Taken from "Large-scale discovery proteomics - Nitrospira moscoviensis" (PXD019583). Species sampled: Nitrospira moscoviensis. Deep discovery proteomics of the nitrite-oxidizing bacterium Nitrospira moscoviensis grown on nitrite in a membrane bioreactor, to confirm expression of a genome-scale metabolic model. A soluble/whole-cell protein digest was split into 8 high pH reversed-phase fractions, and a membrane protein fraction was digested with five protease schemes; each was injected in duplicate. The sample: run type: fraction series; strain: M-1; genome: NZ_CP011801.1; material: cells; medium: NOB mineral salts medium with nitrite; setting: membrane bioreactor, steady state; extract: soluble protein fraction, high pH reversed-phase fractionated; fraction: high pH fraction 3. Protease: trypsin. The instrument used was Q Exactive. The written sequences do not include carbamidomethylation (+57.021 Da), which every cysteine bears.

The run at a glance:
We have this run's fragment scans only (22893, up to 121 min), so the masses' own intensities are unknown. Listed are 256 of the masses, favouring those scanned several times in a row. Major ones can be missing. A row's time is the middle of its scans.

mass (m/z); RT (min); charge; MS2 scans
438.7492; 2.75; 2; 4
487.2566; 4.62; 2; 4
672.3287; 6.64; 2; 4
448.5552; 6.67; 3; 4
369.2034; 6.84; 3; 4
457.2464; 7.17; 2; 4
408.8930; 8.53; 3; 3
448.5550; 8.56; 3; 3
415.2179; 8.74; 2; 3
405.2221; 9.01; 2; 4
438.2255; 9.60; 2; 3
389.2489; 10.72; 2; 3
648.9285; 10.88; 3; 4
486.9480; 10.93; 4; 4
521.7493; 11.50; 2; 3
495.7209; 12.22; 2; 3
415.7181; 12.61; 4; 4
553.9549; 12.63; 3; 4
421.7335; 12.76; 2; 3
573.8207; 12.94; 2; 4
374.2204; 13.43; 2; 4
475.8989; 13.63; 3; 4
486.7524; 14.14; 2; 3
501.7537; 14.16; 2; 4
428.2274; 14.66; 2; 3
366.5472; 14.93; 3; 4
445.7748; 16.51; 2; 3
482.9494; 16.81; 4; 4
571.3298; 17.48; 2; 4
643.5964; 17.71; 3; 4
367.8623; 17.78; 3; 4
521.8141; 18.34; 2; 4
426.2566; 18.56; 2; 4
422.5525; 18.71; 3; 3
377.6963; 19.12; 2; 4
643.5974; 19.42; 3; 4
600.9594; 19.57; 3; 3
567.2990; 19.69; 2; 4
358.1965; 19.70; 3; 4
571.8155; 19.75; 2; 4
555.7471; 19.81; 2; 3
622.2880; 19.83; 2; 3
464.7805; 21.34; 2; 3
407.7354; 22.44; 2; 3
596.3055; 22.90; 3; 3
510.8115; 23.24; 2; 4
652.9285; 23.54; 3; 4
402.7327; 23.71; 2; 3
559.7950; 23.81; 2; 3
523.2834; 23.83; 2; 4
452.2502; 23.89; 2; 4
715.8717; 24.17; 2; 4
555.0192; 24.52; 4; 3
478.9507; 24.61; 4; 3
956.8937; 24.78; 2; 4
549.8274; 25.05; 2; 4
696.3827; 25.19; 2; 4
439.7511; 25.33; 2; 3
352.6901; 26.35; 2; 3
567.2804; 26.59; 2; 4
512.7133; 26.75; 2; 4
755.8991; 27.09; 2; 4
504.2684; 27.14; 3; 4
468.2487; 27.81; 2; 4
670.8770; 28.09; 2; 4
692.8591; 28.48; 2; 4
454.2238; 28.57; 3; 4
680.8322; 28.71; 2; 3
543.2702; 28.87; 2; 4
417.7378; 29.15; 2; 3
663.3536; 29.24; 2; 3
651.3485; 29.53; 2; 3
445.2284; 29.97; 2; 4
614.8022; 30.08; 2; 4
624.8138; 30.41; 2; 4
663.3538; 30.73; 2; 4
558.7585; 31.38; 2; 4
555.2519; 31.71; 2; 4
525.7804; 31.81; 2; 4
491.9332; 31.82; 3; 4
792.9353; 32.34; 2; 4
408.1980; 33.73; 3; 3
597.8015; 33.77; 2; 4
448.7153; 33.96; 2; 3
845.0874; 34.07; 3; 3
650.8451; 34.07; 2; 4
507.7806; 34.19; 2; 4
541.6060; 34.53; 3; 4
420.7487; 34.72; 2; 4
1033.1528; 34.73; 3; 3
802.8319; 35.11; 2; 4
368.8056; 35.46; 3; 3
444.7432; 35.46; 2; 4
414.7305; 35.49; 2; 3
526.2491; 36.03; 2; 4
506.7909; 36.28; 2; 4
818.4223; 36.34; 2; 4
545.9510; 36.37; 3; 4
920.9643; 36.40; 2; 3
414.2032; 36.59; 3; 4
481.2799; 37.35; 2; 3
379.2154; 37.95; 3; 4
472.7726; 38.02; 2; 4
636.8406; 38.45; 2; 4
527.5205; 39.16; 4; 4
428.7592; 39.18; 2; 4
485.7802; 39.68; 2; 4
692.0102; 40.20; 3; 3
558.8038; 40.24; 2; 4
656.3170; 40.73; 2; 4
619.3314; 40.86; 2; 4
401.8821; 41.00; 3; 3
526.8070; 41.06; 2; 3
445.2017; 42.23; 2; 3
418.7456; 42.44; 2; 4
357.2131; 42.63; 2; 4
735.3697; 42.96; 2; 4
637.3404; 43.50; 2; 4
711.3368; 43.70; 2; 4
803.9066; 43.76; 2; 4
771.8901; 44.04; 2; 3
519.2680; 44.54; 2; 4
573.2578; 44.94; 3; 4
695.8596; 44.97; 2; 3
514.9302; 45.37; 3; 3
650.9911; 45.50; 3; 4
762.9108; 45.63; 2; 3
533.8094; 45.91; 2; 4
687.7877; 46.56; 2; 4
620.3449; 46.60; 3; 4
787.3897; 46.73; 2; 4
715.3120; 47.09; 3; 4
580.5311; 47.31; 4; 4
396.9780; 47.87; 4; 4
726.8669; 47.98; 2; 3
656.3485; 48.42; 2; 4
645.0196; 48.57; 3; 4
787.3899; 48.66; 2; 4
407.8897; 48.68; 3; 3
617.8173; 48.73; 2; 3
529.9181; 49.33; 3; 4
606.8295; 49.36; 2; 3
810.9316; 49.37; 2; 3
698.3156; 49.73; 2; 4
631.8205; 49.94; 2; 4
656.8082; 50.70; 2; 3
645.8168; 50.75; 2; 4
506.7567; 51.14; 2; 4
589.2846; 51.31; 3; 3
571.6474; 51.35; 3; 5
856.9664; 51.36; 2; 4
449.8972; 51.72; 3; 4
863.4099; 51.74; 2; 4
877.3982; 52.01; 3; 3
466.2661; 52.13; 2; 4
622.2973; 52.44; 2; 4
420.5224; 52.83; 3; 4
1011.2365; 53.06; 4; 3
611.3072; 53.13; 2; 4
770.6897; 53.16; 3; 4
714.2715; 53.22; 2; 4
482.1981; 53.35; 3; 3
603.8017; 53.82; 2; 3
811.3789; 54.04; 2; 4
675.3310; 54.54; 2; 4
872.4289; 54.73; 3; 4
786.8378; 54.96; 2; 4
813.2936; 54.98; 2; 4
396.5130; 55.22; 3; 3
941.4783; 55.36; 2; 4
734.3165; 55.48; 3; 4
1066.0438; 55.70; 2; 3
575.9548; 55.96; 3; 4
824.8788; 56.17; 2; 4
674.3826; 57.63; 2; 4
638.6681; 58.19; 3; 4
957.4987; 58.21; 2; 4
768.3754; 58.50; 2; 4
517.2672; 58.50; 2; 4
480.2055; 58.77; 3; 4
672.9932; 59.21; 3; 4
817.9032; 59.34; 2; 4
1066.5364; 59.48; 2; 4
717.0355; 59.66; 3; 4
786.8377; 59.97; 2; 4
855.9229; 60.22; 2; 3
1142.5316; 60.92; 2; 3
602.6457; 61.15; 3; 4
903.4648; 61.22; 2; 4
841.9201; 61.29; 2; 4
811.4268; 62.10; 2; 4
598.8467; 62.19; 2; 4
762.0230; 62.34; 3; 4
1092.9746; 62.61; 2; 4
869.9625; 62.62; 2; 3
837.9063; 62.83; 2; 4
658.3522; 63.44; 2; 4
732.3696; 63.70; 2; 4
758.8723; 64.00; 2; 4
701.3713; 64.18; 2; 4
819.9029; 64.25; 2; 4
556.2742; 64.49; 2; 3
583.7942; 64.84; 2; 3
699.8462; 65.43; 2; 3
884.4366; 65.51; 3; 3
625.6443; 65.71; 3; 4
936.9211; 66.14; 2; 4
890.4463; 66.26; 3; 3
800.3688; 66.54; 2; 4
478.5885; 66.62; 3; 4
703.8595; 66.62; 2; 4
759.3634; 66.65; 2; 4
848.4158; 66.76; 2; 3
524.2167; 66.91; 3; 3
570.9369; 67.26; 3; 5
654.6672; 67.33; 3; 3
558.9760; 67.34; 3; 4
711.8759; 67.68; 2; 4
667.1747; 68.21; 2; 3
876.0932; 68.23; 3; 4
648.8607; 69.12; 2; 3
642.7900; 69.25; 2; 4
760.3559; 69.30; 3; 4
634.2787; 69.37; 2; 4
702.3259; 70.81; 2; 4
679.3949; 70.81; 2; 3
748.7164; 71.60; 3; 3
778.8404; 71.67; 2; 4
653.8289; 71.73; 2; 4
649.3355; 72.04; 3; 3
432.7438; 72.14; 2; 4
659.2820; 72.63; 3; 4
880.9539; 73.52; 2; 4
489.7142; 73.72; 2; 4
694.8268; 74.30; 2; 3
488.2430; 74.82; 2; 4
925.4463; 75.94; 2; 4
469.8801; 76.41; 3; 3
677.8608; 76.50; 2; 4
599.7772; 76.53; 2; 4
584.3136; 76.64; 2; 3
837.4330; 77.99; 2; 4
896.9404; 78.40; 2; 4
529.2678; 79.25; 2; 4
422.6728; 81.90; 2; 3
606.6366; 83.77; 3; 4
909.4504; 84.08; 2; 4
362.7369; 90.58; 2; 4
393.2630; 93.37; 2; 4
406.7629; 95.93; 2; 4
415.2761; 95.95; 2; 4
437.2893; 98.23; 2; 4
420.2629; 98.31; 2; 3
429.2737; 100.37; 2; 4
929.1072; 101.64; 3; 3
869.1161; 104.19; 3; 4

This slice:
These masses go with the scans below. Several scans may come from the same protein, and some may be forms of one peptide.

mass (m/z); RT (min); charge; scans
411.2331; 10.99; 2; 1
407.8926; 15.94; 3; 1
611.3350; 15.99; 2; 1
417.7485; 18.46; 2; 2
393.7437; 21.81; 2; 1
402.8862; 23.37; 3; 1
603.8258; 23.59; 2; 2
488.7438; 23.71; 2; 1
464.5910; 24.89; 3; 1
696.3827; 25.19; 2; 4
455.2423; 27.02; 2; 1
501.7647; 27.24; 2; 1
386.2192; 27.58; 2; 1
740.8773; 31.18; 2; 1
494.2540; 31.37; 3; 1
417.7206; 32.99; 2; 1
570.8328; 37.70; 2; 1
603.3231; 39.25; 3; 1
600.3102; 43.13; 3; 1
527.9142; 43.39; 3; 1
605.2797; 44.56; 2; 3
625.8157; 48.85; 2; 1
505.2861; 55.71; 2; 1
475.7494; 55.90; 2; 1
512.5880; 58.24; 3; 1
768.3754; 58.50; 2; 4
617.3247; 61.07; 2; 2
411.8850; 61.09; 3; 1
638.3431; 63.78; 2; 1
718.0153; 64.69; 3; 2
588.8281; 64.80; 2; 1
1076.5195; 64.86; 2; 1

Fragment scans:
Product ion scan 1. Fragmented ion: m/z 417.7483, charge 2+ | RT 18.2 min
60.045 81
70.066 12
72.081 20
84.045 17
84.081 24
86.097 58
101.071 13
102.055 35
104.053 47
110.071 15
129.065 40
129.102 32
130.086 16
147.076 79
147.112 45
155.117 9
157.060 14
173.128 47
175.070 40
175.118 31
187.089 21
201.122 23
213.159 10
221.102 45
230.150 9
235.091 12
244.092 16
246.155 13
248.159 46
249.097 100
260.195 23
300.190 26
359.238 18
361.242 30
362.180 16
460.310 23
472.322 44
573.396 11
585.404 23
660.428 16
Labelled peaks: y1 +K (147.112), y2 +T (248.159), y3 +L (361.242), y4 +V (460.310), y5 +L (573.396), y6 +S (660.428), b2 +SS (175.070), y1-H2O (129.102), y1-NH3 (130.086), y2-H2O (230.150), b2-H2O (157.060), b3-H2O (244.092), a1 (60.045), a2 (147.076), int. SL-CO (173.128), int. SL (201.122), int. LV (213.159), int. SLV (300.190), imm. V (72.081), imm. K-NH3 (84.081), imm. L/I (86.097)
Proposed peptide: SSSLVLTK, near certain, 99%

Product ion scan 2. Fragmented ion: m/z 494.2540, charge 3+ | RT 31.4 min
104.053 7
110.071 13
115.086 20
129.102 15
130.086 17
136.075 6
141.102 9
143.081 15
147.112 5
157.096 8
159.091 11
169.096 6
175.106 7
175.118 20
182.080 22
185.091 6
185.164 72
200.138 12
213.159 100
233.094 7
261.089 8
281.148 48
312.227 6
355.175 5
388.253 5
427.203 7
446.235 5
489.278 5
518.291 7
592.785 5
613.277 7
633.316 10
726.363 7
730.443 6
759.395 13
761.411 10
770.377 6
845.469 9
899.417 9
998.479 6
Labelled peaks: y1 +R (175.118), y4 +LTE (518.291), y5 +D (633.316), y6 +H (770.377), y7 +E (899.417), y8 +V (998.479), y9++ +W (592.785), imm. H (110.071), imm. W (159.091)
Proposed peptide: KPAWVEHDLTER, near certain, 99%

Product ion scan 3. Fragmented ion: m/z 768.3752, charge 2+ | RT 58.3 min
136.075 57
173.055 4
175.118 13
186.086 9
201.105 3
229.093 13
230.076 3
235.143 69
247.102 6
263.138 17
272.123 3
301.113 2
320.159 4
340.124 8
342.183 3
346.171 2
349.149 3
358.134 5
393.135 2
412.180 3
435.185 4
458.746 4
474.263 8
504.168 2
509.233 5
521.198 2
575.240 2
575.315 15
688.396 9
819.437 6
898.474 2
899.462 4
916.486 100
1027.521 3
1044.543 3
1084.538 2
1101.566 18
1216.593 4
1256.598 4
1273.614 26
Labelled peaks: y1 +R (175.118), y4 +GLE (474.263), y5 +T (575.315), y6 +I (688.396), y7 +M (819.437), y8 +P (916.486), y8++ (458.746), y9 +Q (1044.543), y10 +G (1101.566), y11 +D (1216.593), y12 +G (1273.614), b2 +YV (263.138), b3 +G (320.159), b4 +D (435.185), y8-H2O (898.474), y8-NH3 (899.462), y9-NH3 (1027.521), y10-NH3 (1084.538), y12-NH3 (1256.598), a2 (235.143), int. GD (173.055), int. GQ (186.086), int. GDG (230.076), int. VGD (272.123), int. DGQ (301.113), int. PMI (342.183), int. GDGQ (358.134), imm. Y (136.075)
Proposed peptide: YVGDGQPMITGLER, near certain, 99%

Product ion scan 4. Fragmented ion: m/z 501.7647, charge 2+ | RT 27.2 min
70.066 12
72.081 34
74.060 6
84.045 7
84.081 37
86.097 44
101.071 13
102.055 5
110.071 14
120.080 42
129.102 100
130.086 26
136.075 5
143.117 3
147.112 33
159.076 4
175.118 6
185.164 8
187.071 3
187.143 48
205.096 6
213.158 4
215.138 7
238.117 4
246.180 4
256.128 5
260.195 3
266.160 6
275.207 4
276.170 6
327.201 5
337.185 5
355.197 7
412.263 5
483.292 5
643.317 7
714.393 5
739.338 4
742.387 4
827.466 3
Labelled peaks: y1 +K (147.112), y2 +V (246.180), y1-H2O (129.102), y1-NH3 (130.086), y5-H2O (483.292), b7-H2O (739.338), a1 (84.045), int. PGT-H2O (238.117), int. PGT (256.128), int. PGTV (355.197), imm. P (70.066), imm. V (72.081), imm. T (74.060), imm. K-NH3 (84.081), imm. Q (101.071), imm. F (120.080)
Proposed peptide: (-17.03)-QDFKPGTVK, very likely, 90%

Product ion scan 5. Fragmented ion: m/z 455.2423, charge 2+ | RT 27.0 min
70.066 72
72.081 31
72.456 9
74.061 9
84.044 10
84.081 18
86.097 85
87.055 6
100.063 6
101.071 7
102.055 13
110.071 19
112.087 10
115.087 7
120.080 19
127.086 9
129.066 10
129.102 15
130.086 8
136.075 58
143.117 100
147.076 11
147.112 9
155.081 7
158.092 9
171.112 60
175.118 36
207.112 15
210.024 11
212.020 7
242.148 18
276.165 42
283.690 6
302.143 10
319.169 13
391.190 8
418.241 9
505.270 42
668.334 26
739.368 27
Labelled peaks: y1 +R (175.118), y3 +GS (319.169), y4 +V (418.241), y5 +S (505.270), y6 +Y (668.334), y7 +A (739.368), b2 +GL (171.112), b3 +A (242.148), y1-NH3 (158.092), y3-NH3 (302.143), a2 (143.117), imm. V (72.081), imm. L/I (86.097), imm. R-NH3 (112.087), imm. Y (136.075)
Proposed peptide: GLAYSVGSR, near certain, 99%

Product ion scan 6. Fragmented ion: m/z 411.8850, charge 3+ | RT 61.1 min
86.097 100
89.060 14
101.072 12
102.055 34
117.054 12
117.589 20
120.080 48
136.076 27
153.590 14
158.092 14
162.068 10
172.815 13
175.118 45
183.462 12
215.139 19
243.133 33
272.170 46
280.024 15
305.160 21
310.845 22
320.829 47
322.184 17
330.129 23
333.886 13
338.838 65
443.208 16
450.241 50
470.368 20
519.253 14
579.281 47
Labelled peaks: y1 +R (175.118), y2 +F (322.184), y4 +GA (450.241), y5 +E (579.281), b2 +LE (243.133), b4 +EA (443.208), y1-NH3 (158.092), y2-NH3 (305.160), a2 (215.139), int. EEA (330.129), imm. L/I (86.097), imm. E (102.055), imm. F (120.080)
Proposed peptide: LEEALVEGAFR, near certain, 99%

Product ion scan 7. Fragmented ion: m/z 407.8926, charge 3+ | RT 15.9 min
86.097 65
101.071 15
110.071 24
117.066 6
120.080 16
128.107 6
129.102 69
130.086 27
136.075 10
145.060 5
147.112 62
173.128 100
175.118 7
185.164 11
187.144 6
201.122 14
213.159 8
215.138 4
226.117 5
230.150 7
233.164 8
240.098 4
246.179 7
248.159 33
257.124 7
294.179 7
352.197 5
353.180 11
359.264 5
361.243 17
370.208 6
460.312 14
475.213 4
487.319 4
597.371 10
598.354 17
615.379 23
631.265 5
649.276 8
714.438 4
Relative to scan 1, this peptide measures about 387.17 Da heavier. Shared peaks include that scan's y1, y2, y3 and y4.
Labelled peaks: y1 +K (147.112), y2 +T (248.159), y3 +L (361.243), y4 +V (460.312), b2 +SG (145.060), b5 +DKS (475.213), b7 +SS (649.276), y1-H2O (129.102), y1-NH3 (130.086), y2-H2O (230.150), b7-H2O (631.265), a2 (117.066), imm. L/I (86.097)
Proposed peptide: SGDKSSSLVLTK, near certain, 99%

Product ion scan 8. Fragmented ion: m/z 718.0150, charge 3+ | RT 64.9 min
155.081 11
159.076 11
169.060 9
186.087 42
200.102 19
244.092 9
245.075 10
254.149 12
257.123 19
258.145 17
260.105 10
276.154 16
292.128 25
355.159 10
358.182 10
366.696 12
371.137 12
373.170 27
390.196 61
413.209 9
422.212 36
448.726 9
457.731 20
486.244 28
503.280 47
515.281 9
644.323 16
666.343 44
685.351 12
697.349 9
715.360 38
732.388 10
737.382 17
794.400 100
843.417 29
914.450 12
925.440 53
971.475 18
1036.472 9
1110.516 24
Labelled peaks: y2 +EK (276.154), y3 +N (390.196), y4 +L (503.280), y5 +Y (666.343), y6 +A (737.382), y7 +G (794.400), y8 +M (925.440), y10 +GQ (1110.516), b2 +GT (159.076), b5 +LKD (515.281), b5++ (258.145), b6 +E (644.323), b7 +A (715.360), b7++ (358.182), b8 +Q (843.417), b8++ (422.212), b9 +A (914.450), b9++ (457.731), b10 +G (971.475), b10++ (486.244), y3-NH3 (373.170), y9-NH3 (1036.472), b3-H2O (254.149), b7-H2O (697.349), b8-H2O++ (413.209), b9-H2O++ (448.726), int. GQ (186.087), int. AQ (200.102), int. NE (244.092), int. DE (245.075), int. QAG (257.123), int. QM (260.105), int. GAY (292.128)
Proposed peptide: GTLKDEAQAGAGQMGAYLNEK, near certain, 99%

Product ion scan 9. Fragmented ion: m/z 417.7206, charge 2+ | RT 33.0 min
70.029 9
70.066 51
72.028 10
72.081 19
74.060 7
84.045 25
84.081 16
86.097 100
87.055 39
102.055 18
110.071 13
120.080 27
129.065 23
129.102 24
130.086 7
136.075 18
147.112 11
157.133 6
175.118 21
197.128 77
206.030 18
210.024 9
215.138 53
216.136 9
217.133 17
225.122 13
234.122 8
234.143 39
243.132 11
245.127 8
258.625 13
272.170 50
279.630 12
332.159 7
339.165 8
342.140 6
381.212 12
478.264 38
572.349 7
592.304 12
Labelled peaks: y1 +K (147.112), y2 +S (234.143), y3 +F (381.212), y4 +P (478.264), y5 +N (592.304), b2 +EI (243.132), y1-H2O (129.102), y1-NH3 (130.086), y2-H2O (216.136), b2-H2O (225.122), b3-H2O (339.165), a1 (102.055), a2 (215.138), int. PF-CO (217.133), int. PF (245.127), int. PFS (332.159), imm. P (70.066), imm. E-H2O (84.045), imm. K-NH3 (84.081), imm. L/I (86.097), imm. N (87.055), imm. F (120.080)
Proposed peptide: EINPFSK, near certain, 99%

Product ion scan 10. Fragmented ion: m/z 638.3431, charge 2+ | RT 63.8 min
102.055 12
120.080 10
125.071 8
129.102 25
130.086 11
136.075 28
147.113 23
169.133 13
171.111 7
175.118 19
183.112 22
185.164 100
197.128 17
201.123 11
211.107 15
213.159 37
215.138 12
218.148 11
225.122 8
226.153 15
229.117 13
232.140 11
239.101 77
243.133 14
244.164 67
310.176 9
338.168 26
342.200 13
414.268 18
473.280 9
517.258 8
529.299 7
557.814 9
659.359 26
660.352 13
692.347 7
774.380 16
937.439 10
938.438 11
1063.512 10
Labelled peaks: y1 +K (147.113), y2 +P (244.164), y4 +GL (414.268), y5 +D (529.299), y9 (1063.512), b2 +LV (213.159), b3 +E (342.200), y1-H2O (129.102), y1-NH3 (130.086), y2-H2O (226.153), y6-NH3++ (338.168), a2 (185.164), int. GL (171.111), int. VE-CO (201.123), int. VE-H2O (211.107), int. EL-CO (215.138), int. EL-H2O (225.122), int. VE (229.117), int. EL (243.133), imm. E (102.055), imm. Y (136.075)
Proposed peptide: LVELEYDGLPK, near certain, 99%

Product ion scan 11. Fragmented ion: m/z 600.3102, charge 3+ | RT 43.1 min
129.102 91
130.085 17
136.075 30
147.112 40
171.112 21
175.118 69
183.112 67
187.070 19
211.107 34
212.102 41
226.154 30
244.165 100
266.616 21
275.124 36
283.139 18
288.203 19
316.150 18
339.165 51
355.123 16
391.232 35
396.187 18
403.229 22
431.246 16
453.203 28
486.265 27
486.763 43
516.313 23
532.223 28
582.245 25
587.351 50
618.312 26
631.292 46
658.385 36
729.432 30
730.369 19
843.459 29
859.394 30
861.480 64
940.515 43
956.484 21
Labelled peaks: y1 +R (175.118), y3 +LD (403.229), y4 +I (516.313), y5 +A (587.351), y6 +A (658.385), y7 +A (729.432), y8 +N (843.459), y9 +P (940.515), b2 +HH (275.124), b4 +EQ (532.223), b4++ (266.616), b5 +V (631.292), b5++ (316.150), b6 +V (730.369), b7 +E (859.394), int. PNA (283.139)
Proposed peptide: HHEQVVEPNAAAILDR, near certain, 99%

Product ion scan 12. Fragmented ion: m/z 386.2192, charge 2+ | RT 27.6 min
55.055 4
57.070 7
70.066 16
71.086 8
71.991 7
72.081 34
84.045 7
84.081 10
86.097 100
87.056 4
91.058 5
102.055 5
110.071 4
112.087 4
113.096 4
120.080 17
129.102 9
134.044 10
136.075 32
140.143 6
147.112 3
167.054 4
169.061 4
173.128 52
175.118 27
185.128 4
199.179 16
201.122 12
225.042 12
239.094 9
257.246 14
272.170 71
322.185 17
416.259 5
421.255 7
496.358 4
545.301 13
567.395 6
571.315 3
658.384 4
Labelled peaks: none made
Proposed peptide: no peptide assigned

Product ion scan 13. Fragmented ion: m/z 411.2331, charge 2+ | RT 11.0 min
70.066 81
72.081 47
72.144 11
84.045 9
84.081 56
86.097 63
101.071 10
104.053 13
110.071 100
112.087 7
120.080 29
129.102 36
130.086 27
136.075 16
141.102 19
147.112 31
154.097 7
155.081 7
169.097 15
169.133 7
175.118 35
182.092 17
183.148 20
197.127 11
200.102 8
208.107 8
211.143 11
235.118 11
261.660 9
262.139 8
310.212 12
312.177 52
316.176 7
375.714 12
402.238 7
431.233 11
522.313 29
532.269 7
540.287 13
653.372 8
Labelled peaks: y1 +R (175.118), y2 +H (312.177), y4 +LD (540.287), y5 +L (653.372), y6++ +P (375.714), b2 +AP (169.097), a2 (141.102), int. PL-CO (183.148), int. PL (211.143), imm. P (70.066), imm. L/I (86.097), imm. H (110.071), imm. R-NH3 (112.087)
Proposed peptide: APLLDHR, near certain, 98%

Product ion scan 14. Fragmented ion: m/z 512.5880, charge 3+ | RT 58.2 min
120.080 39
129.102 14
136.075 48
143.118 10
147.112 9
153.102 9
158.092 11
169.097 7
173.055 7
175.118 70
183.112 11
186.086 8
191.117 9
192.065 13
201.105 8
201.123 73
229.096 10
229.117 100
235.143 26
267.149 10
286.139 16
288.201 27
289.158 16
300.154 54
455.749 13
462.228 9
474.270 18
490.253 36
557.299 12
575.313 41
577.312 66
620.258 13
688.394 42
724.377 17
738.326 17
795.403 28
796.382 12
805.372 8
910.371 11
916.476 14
Same neutral mass as scan 3, in a different charge state and at about the same time. Shared peaks include that scan's y1, y4, y5, y6 and y8.
Labelled peaks: y1 +R (175.118), y4 +GLE (474.270), y5 +T (575.313), y6 +I (688.394), y8 +PM (916.476), b6 (620.258), y1-NH3 (158.092), y5-H2O (557.299), a2 (235.143), int. GLE (300.154), imm. Y (136.075)
Proposed peptide: YVGDGQPMITGLER, very likely, 90%

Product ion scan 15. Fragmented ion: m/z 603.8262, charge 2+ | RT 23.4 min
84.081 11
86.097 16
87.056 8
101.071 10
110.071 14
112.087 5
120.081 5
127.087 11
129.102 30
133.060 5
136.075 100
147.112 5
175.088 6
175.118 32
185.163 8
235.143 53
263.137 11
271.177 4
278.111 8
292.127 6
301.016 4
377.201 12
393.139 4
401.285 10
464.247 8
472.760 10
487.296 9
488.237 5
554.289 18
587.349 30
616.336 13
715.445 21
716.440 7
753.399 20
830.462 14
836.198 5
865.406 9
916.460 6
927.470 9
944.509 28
Labelled peaks: y1 +R (175.118), y3 +LL (401.285), y5 +GE (587.349), y6 +K (715.445), y7 +D (830.462), y8 +N (944.509), y8++ (472.760), y9++ +Y (554.289), b2 +VY (263.137), y2-NH3 (271.177), y8-NH3++ (464.247), a2 (235.143), int. YN (278.111), int. YND (393.139), imm. K-NH3 (84.081), imm. L/I (86.097), imm. N (87.056), imm. R-NH3 (112.087), imm. Y (136.075)
Proposed peptide: VYNDKGELLR, near certain, 99%

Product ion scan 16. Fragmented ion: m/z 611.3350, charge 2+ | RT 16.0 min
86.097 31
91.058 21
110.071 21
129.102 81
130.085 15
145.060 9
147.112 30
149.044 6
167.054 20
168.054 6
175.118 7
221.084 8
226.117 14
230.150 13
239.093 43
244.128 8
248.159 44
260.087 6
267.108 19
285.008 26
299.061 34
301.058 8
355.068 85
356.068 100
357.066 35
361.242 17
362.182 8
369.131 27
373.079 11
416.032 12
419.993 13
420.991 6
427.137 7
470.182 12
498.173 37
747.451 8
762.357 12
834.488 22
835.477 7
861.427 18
Same neutral mass as scan 7, in a different charge state and at about the same time. The peaks in common include scan 7's b2, y1, y2 and y3.
Labelled peaks: y1 +K (147.112), y2 +T (248.159), y3 +L (361.242), y7 (747.451), y8 +S (834.488), b2 +SG (145.060), b3 +D (260.087), b8 (762.357), b9 +V (861.427), y1-H2O (129.102), y1-NH3 (130.085), y2-H2O (230.150), imm. L/I (86.097)
Proposed peptide: SGDKSSSLVLTK, near certain, 99%

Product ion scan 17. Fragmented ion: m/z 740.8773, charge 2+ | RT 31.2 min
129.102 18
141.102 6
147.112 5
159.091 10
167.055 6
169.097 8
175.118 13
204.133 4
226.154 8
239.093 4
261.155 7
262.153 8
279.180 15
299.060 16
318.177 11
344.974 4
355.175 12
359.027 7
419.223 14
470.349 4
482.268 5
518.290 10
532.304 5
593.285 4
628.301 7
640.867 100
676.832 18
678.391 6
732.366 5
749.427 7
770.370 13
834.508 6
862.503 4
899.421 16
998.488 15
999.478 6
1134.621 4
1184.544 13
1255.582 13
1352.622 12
Same neutral mass as scan 2, at another charge and at about the same time. The peaks in common include that scan's y1, y4, y6, y7 and y8.
Labelled peaks: y1 +R (175.118), y4 +LTE (518.290), y6 +HD (770.370), y7 +E (899.421), y8 +V (998.488), y10 +AW (1255.582), y10++ (628.301), y11++ +P (676.832), b2 +KP (226.154), b3-H2O (279.180), precursor-NH3++ (732.366), int. PAW (355.175), imm. W (159.091)
Proposed peptide: KPAWVEHDLTER, near certain, 99%

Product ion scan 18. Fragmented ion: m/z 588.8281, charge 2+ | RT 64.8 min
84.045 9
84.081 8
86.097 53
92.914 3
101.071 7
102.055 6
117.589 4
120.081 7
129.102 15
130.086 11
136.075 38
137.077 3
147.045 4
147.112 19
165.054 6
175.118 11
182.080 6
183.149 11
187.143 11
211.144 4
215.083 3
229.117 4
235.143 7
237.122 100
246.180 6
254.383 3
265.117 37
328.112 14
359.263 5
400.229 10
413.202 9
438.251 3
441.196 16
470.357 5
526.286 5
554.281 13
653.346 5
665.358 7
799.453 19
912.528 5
Labelled peaks: y1 +K (147.112), y2 +V (246.180), y3 +L (359.263), y7 (799.453), y7++ (400.229), y8 +L (912.528), b2 +TY (265.117), y1-H2O (129.102), y1-NH3 (130.086), a2 (237.122), int. LP-CO (183.149), int. LP (211.144), int. DI (229.117), int. PDD (328.112), int. LPDD (441.196), int. PDDIL (554.281), int. PDDILV (653.346), imm. K-NH3 (84.081), imm. L/I (86.097), imm. Y (136.075), imm. Y isotope (137.077)
Proposed peptide: TYLPDDILVK, near certain, 99%

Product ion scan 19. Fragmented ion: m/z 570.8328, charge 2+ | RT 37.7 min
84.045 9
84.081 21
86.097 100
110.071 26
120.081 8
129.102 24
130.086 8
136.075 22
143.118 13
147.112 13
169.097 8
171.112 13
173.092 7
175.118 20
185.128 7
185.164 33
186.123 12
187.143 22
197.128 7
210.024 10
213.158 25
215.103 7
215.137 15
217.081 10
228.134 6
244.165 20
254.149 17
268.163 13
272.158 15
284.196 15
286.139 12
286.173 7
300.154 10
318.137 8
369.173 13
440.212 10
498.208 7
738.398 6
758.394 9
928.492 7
Labelled peaks: y1 +K (147.112), y2 +P (244.165), y8 (758.394), y10 +AV (928.492), b2 +IV (213.158), b3 +A (284.196), y1-H2O (129.102), y1-NH3 (130.086), a2 (185.164), int. AVG (228.134), imm. E-H2O (84.045), imm. K-NH3 (84.081), imm. L/I (86.097)
Proposed peptide: IVAVGSGEALPK, very likely, 90%

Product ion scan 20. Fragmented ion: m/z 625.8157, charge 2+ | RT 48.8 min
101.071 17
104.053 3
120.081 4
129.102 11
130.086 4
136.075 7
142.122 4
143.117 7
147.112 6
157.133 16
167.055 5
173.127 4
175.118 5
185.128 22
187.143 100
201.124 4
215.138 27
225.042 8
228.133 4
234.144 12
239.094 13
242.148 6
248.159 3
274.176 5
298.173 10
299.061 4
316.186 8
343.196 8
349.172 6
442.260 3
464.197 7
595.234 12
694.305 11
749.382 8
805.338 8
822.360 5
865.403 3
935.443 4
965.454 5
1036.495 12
Labelled peaks: y1 +K (147.112), y2 +S (234.144), y3 +D (349.172), y4 +D (464.197), y5 +M (595.234), y6 +V (694.305), y7 +Q (822.360), y8 +L (935.443), y9 +T (1036.495), b2 +TI (215.138), b3 +T (316.186), y1-H2O (129.102), y1-NH3 (130.086), y7-NH3 (805.338), b3-H2O (298.173), a2 (187.143), int. QV (228.133), int. LQ (242.148), int. TLQ (343.196), imm. Q (101.071), imm. M (104.053)
Proposed peptide: TITLQVMDDSK, near certain, 99%

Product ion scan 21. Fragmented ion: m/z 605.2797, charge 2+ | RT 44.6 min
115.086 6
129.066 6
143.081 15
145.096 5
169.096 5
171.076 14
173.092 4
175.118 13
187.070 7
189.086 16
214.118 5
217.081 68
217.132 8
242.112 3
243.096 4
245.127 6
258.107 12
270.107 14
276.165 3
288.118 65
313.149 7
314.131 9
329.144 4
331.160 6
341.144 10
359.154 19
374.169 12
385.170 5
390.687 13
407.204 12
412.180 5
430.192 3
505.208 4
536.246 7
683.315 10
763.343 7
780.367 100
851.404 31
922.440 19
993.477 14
Labelled peaks: y1 +R (175.118), y2 +T (276.165), y3 +M (407.204), y4 +E (536.246), y5 +F (683.315), y6 +P (780.367), y6++ (390.687), y7 +A (851.404), y8 +A (922.440), y9 +A (993.477), b2 +TD (217.081), b3 +A (288.118), b4 +A (359.154), b5 +A (430.192), y6-NH3 (763.343), b3-H2O (270.107), b4-H2O (341.144), b5-H2O (412.180), a2 (189.086), a4 (331.160), int. AA-CO (115.086), int. AA (143.081), int. AP (169.096), int. DA (187.070), int. AAA (214.118), int. PF-CO (217.132), int. PF (245.127), int. DAA (258.107), int. DAAA (329.144), int. PFE (374.169), int. PFEM (505.208)
Proposed peptide: TDAAAPFEMTR, near certain, 99%

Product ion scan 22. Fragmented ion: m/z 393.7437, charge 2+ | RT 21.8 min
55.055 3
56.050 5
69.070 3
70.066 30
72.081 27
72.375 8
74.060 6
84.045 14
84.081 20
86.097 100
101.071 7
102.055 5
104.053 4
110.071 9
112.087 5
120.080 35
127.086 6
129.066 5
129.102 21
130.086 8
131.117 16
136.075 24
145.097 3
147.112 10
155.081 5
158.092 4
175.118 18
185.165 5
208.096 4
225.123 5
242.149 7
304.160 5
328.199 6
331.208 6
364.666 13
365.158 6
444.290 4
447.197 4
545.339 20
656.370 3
Labelled peaks: y1 +R (175.118), y3 +GV (331.208), y4 +I (444.290), y5 +T (545.339), b2 +LQ (242.149), y1-NH3 (158.092), y6-NH3 (656.370), y6-H2O++ (328.199), b2-NH3 (225.123), imm. V (72.081), imm. T (74.060), imm. Q-NH3 (84.045), imm. L/I (86.097), imm. Q (101.071), imm. R-NH3 (112.087)
Proposed peptide: LQTIGVR, very likely, 95%

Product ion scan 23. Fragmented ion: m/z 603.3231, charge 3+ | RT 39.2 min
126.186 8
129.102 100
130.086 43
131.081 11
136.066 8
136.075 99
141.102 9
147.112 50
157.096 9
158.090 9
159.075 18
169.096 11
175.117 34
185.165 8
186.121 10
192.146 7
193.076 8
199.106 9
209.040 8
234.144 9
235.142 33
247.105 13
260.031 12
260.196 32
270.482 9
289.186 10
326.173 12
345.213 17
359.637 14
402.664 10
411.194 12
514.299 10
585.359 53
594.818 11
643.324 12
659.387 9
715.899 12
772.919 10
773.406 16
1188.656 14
Labelled peaks: y1 +K (147.112), y2 +I (260.196), y12++ (715.899), y13++ +N (772.919), b10 (1188.656), b10++ (594.818), y1-H2O (129.102), y1-NH3 (130.086), y3-H2O++ (186.121), a2 (235.142), imm. Y (136.075)
Proposed peptide: VYNDKGELLRETEIK as its M+1 isotope, very likely, 85%

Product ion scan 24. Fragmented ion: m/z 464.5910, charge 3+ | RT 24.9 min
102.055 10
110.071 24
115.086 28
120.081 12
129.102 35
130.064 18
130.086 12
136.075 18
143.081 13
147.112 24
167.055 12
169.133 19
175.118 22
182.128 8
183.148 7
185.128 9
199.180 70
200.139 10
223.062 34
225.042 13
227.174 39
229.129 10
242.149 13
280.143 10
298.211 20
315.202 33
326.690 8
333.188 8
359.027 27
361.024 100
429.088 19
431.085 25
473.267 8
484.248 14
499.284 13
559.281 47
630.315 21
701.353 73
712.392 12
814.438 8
Labelled peaks: y1 +K (147.112), y3 +PA (315.202), y5 +PS (499.284), y8 +AAA (712.392), b2 +IQ (242.149), b5 +GGQ (484.248), y1-H2O (129.102), y1-NH3 (130.086), y2-H2O (200.139)
Proposed peptide: IQGGQPVAAAPSPAK, very likely, 90%
Probably co-isolated: LLAAPETGR, 2+, precursor 464.27. Ions: y1 (175.118), b2 (227.174), b3 (298.211), y3 (333.188), y5 (559.281), y6 (630.315), y7 (701.353), y8 (814.438)

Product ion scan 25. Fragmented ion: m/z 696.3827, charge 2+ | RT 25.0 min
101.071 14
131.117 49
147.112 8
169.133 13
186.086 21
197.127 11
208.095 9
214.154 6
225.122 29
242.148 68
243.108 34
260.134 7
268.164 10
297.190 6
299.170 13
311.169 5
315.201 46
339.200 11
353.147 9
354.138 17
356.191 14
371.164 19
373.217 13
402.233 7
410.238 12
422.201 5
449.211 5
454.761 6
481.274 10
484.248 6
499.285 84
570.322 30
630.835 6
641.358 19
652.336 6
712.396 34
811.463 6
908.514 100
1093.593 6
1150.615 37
Same neutral mass as scan 24, in a different charge state and at about the same time. Shared peaks include scan 24's b2, b5, y1, y3, y5 and y8.
Labelled peaks: y1 +K (147.112), y3 +PA (315.201), y4 +S (402.233), y5 +P (499.285), y6 +A (570.322), y7 +A (641.358), y8 +A (712.396), y9 +V (811.463), y10 +P (908.514), y10++ (454.761), y12 +GQ (1093.593), y13 +G (1150.615), b2 +IQ (242.148), b3 +G (299.170), b4 +G (356.191), b5 +Q (484.248), y3-H2O (297.190), y5-H2O (481.274), y14-H2O++ (630.835), b2-NH3 (225.122), a2 (214.154), int. PV-CO (169.133), int. QG (186.086), int. PV (197.127), int. QGG (243.108), int. PVA (268.164), int. AAAP (311.169), int. PVAA (339.200), int. QGGQ (371.164), int. PVAAA (410.238), imm. Q (101.071)
Proposed peptide: IQGGQPVAAAPSPAK, near certain, 99%

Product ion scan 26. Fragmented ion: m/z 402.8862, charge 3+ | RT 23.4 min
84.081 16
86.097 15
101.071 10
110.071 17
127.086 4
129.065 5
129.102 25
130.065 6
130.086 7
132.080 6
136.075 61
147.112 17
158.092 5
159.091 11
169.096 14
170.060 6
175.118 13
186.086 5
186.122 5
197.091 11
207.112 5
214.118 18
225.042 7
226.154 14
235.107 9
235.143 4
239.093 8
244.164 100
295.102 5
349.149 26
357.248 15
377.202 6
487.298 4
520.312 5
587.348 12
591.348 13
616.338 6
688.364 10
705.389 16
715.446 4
The same neutral mass as scan 15, at another charge and at about the same time. The peaks in common include that scan's y1, y5 and y6.
Labelled peaks: y1 +R (175.118), y5 (587.348), y6 +K (715.446), y1-NH3 (158.092), a2 (235.143), imm. K-NH3 (84.081), imm. L/I (86.097), imm. Y (136.075)
Proposed peptide: VYNDKGELLR, very likely, 90%
Probably co-isolated: VNAYLPK, 2+, precursor 402.73. Ions: y1 (147.112), b2 (214.118), y2 (244.164), y3 (357.248), y4 (520.312), y5 (591.348), y6 (705.389)

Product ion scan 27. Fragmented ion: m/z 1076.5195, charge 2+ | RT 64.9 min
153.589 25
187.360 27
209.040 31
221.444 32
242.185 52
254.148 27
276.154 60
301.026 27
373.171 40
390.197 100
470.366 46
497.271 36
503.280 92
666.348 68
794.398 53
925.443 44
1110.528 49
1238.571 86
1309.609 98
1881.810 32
Same neutral mass as scan 8, in a different charge state and at about the same time. The peaks in common include that scan's y2, y3, y4, y5, y7, y8 and y10.
Labelled peaks: y2 +EK (276.154), y3 +N (390.197), y4 +L (503.280), y5 +Y (666.348), y7 +GA (794.398), y8 +M (925.443), y10 +GQ (1110.528), y12 +GA (1238.571), y13 +A (1309.609), y3-NH3 (373.171), b3-H2O (254.148), b5-H2O (497.271), int. LK (242.185)
Proposed peptide: GTLKDEAQAGAGQMGAYLNEK, very likely, 90%

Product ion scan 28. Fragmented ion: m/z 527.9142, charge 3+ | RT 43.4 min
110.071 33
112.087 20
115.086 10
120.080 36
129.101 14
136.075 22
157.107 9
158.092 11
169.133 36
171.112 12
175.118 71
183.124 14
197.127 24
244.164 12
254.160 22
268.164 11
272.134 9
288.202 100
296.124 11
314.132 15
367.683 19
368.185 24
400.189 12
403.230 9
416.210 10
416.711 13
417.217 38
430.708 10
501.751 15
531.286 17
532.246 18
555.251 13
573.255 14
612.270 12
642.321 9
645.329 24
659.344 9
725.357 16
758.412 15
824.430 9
Labelled peaks: none made
Proposed peptide: unidentified

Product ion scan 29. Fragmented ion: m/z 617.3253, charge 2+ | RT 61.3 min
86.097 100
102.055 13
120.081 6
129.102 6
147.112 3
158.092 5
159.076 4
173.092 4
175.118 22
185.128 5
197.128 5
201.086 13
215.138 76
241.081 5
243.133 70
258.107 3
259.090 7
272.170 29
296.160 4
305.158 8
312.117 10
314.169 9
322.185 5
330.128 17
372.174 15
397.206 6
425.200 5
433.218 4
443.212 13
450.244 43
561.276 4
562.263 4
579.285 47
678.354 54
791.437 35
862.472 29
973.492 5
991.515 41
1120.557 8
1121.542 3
Same neutral mass as scan 6, at another charge and at about the same time. The peaks in common include scan 6's b2, b4, y1, y2, y4 and y5.
Labelled peaks: y1 +R (175.118), y2 +F (322.185), y4 +GA (450.244), y5 +E (579.285), y6 +V (678.354), y7 +L (791.437), y8 +A (862.472), y9 +E (991.515), y10 +E (1120.557), b2 +LE (243.133), b3 +E (372.174), b4 +A (443.212), y1-NH3 (158.092), y2-NH3 (305.158), y4-NH3 (433.218), y5-H2O (561.276), y5-NH3 (562.263), b4-H2O (425.200), a2 (215.138), int. EA-CO (173.092), int. AL (185.128), int. EA (201.086), int. EE-H2O (241.081), int. EGA (258.107), int. EE (259.090), int. EAL-H2O (296.160), int. EEA-H2O (312.117), int. EAL (314.169), int. EEA (330.128), imm. L/I (86.097), imm. E (102.055), imm. F (120.081)
Proposed peptide: LEEALVEGAFR, near certain, 99%

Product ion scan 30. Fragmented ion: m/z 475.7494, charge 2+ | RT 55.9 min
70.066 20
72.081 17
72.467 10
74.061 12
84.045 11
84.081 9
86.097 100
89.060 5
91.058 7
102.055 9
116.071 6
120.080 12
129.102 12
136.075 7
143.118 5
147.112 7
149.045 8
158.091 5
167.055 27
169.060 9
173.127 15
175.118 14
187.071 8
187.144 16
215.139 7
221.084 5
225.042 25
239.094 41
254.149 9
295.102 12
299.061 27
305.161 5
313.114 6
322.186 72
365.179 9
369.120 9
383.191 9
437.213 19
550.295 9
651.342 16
Labelled peaks: y1 +R (175.118), y2 +F (322.186), y3 +D (437.213), y4 +I (550.295), y5 +T (651.342), b2 +EG (187.071), y1-NH3 (158.091), y2-NH3 (305.161), b2-H2O (169.060), b4-H2O (383.191), a1 (102.055), int. LT-CO (187.144), int. LT (215.139), imm. T (74.061), imm. E-H2O (84.045), imm. L/I (86.097), imm. F (120.080)
Proposed peptide: EGLTIDFR, near certain, 99%

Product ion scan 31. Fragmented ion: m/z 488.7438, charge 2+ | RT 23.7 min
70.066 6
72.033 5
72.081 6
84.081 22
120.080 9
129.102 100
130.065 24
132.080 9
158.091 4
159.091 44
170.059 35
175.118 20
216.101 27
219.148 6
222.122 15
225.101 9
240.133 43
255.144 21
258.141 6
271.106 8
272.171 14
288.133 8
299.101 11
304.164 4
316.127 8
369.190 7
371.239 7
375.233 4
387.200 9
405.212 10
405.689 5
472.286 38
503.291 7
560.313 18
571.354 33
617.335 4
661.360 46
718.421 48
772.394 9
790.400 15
Labelled peaks: y1 +R (175.118), y3 +TV (375.233), y5 +GA (503.291), y6 +G (560.313), y7 +T (661.360), y8 +E (790.400), b2 +WE (316.127), y1-NH3 (158.091), y8-H2O (772.394), a2 (288.133), imm. V (72.081), imm. W (159.091)
Proposed peptide: WETGGATVR, near certain, 99%
Probably co-isolated: EKFVTVPR, 2+, precursor 488.28. Ions: y2 (272.171), y3 (371.239), b3 (405.212), y4 (472.286), y5 (571.354), y6 (718.421)

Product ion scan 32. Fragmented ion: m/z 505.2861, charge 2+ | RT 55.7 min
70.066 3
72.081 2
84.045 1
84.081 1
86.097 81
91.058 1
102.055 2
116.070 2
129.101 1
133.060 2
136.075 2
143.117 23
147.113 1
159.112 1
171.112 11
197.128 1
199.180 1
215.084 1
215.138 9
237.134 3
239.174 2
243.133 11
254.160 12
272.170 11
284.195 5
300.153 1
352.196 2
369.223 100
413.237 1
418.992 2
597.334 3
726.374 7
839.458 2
Labelled peaks: y1 +P (116.070), y2 +R (272.170), y3 +P (369.223), y5 +LD (597.334), y6 +E (726.374), y7 +I (839.458), b2 +GL (171.112), b3 +I (284.195), b4 +E (413.237), y2-H2O (254.160), y3-NH3 (352.196), a2 (143.117), int. IE-CO (215.138), int. IE (243.133), imm. P (70.066), imm. E-H2O (84.045), imm. L/I (86.097), imm. E (102.055)
Proposed peptide: GLIELDPRP, near certain, 99%

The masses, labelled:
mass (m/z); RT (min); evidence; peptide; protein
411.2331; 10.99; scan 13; APLLDHR; asparagine synthase (glutamine-hydrolyzing) (A0A0K2GFQ5)
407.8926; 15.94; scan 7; SGDKSSSLVLTK; Peptidase C14 caspase domain-containing protein (A0A0K2GGK9)
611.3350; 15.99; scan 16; SGDKSSSLVLTK; Peptidase C14 caspase domain-containing protein (A0A0K2GGK9)
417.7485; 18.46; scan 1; SSSLVLTK; Peptidase C14 caspase domain-containing protein (A0A0K2GGK9)
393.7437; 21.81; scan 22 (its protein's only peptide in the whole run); LQTIGVR; cebB (rests on one peptide)
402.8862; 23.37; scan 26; VYNDKGELLR; Peptidase C14 caspase domain-containing protein (A0A0K2GGK9)
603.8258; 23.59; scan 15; VYNDKGELLR; Peptidase C14 caspase domain-containing protein (A0A0K2GGK9)
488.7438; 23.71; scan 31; WETGGATVR; Peptidase C14 caspase domain-containing protein (A0A0K2GGK9)
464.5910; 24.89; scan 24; IQGGQPVAAAPSPAK; Light-independent protochlorophyllide reductase subunit B-like C-terminal domain-containing protein (A0A0K2G743)
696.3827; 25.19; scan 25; IQGGQPVAAAPSPAK; Light-independent protochlorophyllide reductase subunit B-like C-terminal domain-containing protein (A0A0K2G743)
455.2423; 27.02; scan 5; GLAYSVGSR; Putative Peptidase M16 (A0A0K2GJE6)
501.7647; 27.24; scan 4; (-17.03)-QDFKPGTVK; Lipoprotein (A0A0K2GAQ7)
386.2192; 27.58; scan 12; unlabelled; -
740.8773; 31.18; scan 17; KPAWVEHDLTER; liaR
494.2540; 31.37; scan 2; KPAWVEHDLTER; liaR
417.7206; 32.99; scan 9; EINPFSK; Lipoprotein (A0A0K2GAQ7)
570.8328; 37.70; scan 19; IVAVGSGEALPK; Putative Peptidase M16 (A0A0K2GJE6)
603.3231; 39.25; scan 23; VYNDKGELLRETEIK as its M+1 isotope; Peptidase C14 caspase domain-containing protein (A0A0K2GGK9)
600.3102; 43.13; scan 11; HHEQVVEPNAAAILDR; asparagine synthase (glutamine-hydrolyzing) (A0A0K2GFQ5)
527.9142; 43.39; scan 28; unlabelled; -
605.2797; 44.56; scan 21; TDAAAPFEMTR; Light-independent protochlorophyllide reductase subunit B-like C-terminal domain-containing protein (A0A0K2G743)
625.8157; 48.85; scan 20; TITLQVMDDSK; Light-independent protochlorophyllide reductase subunit B-like C-terminal domain-containing protein (A0A0K2G743)
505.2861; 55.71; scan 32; GLIELDPRP; liaR
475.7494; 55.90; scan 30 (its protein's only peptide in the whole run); EGLTIDFR; Putative methyltransferase (A0A0K2GFP3) (rests on one peptide)
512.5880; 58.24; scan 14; YVGDGQPMITGLER; rpsH
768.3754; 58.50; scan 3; YVGDGQPMITGLER; rpsH
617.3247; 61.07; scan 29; LEEALVEGAFR; Peptidase C14 caspase domain-containing protein (A0A0K2GGK9)
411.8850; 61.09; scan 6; LEEALVEGAFR; Peptidase C14 caspase domain-containing protein (A0A0K2GGK9)
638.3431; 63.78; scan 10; LVELEYDGLPK; Putative Peptidase M16 (A0A0K2GJE6)
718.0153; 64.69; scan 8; GTLKDEAQAGAGQMGAYLNEK; Light-independent protochlorophyllide reductase subunit B-like C-terminal domain-containing protein (A0A0K2G743)
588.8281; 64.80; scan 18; TYLPDDILVK; asparagine synthase (glutamine-hydrolyzing) (A0A0K2GFQ5)
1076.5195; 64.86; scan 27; GTLKDEAQAGAGQMGAYLNEK; Light-independent protochlorophyllide reductase subunit B-like C-terminal domain-containing protein (A0A0K2G743)

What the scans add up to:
- Scans 1, 6, 7, 15, 16, 23, 26, 29 and 31: 6 peptides of Peptidase C14 caspase domain-containing protein (NITMOv2_3684, A0A0K2GGK9). These scans cover residues 81-91, 144-158, 525-533 and 609-620 of its 630 residues.
- Scans 2, 17 and 32: 2 peptides of Transcriptional regulatory protein LiaR (liaR, A0A0K2G7I0). These scans cover residues 149-160 and 215-223 of its 223 residues.
- Scans 4 and 9: 2 peptides of Lipoprotein (NITMOv2_1259, A0A0K2GAQ7). These scans cover residues 80-95 of its 141 residues.
- Scans 5, 10 and 19: 3 peptides of Putative Peptidase M16 (NITMOv2_4602, A0A0K2GJE6). These scans cover residues 342-350, 421-431 and 464-475 of its 492 residues.
- Scans 8, 20, 21, 24, 25 and 27: 4 peptides of Light-independent protochlorophyllide reductase subunit B-like C-terminal domain-containing protein (NITMOv2_0340, A0A0K2G743). These scans cover residues 61-107 and 180-190 of its 250 residues.
- Scans 11, 13 and 18: 3 peptides of asparagine synthase (glutamine-hydrolyzing) (NITMOv2_3394, A0A0K2GFQ5). These scans cover residues 312-327, 486-495 and 509-515 of its 628 residues.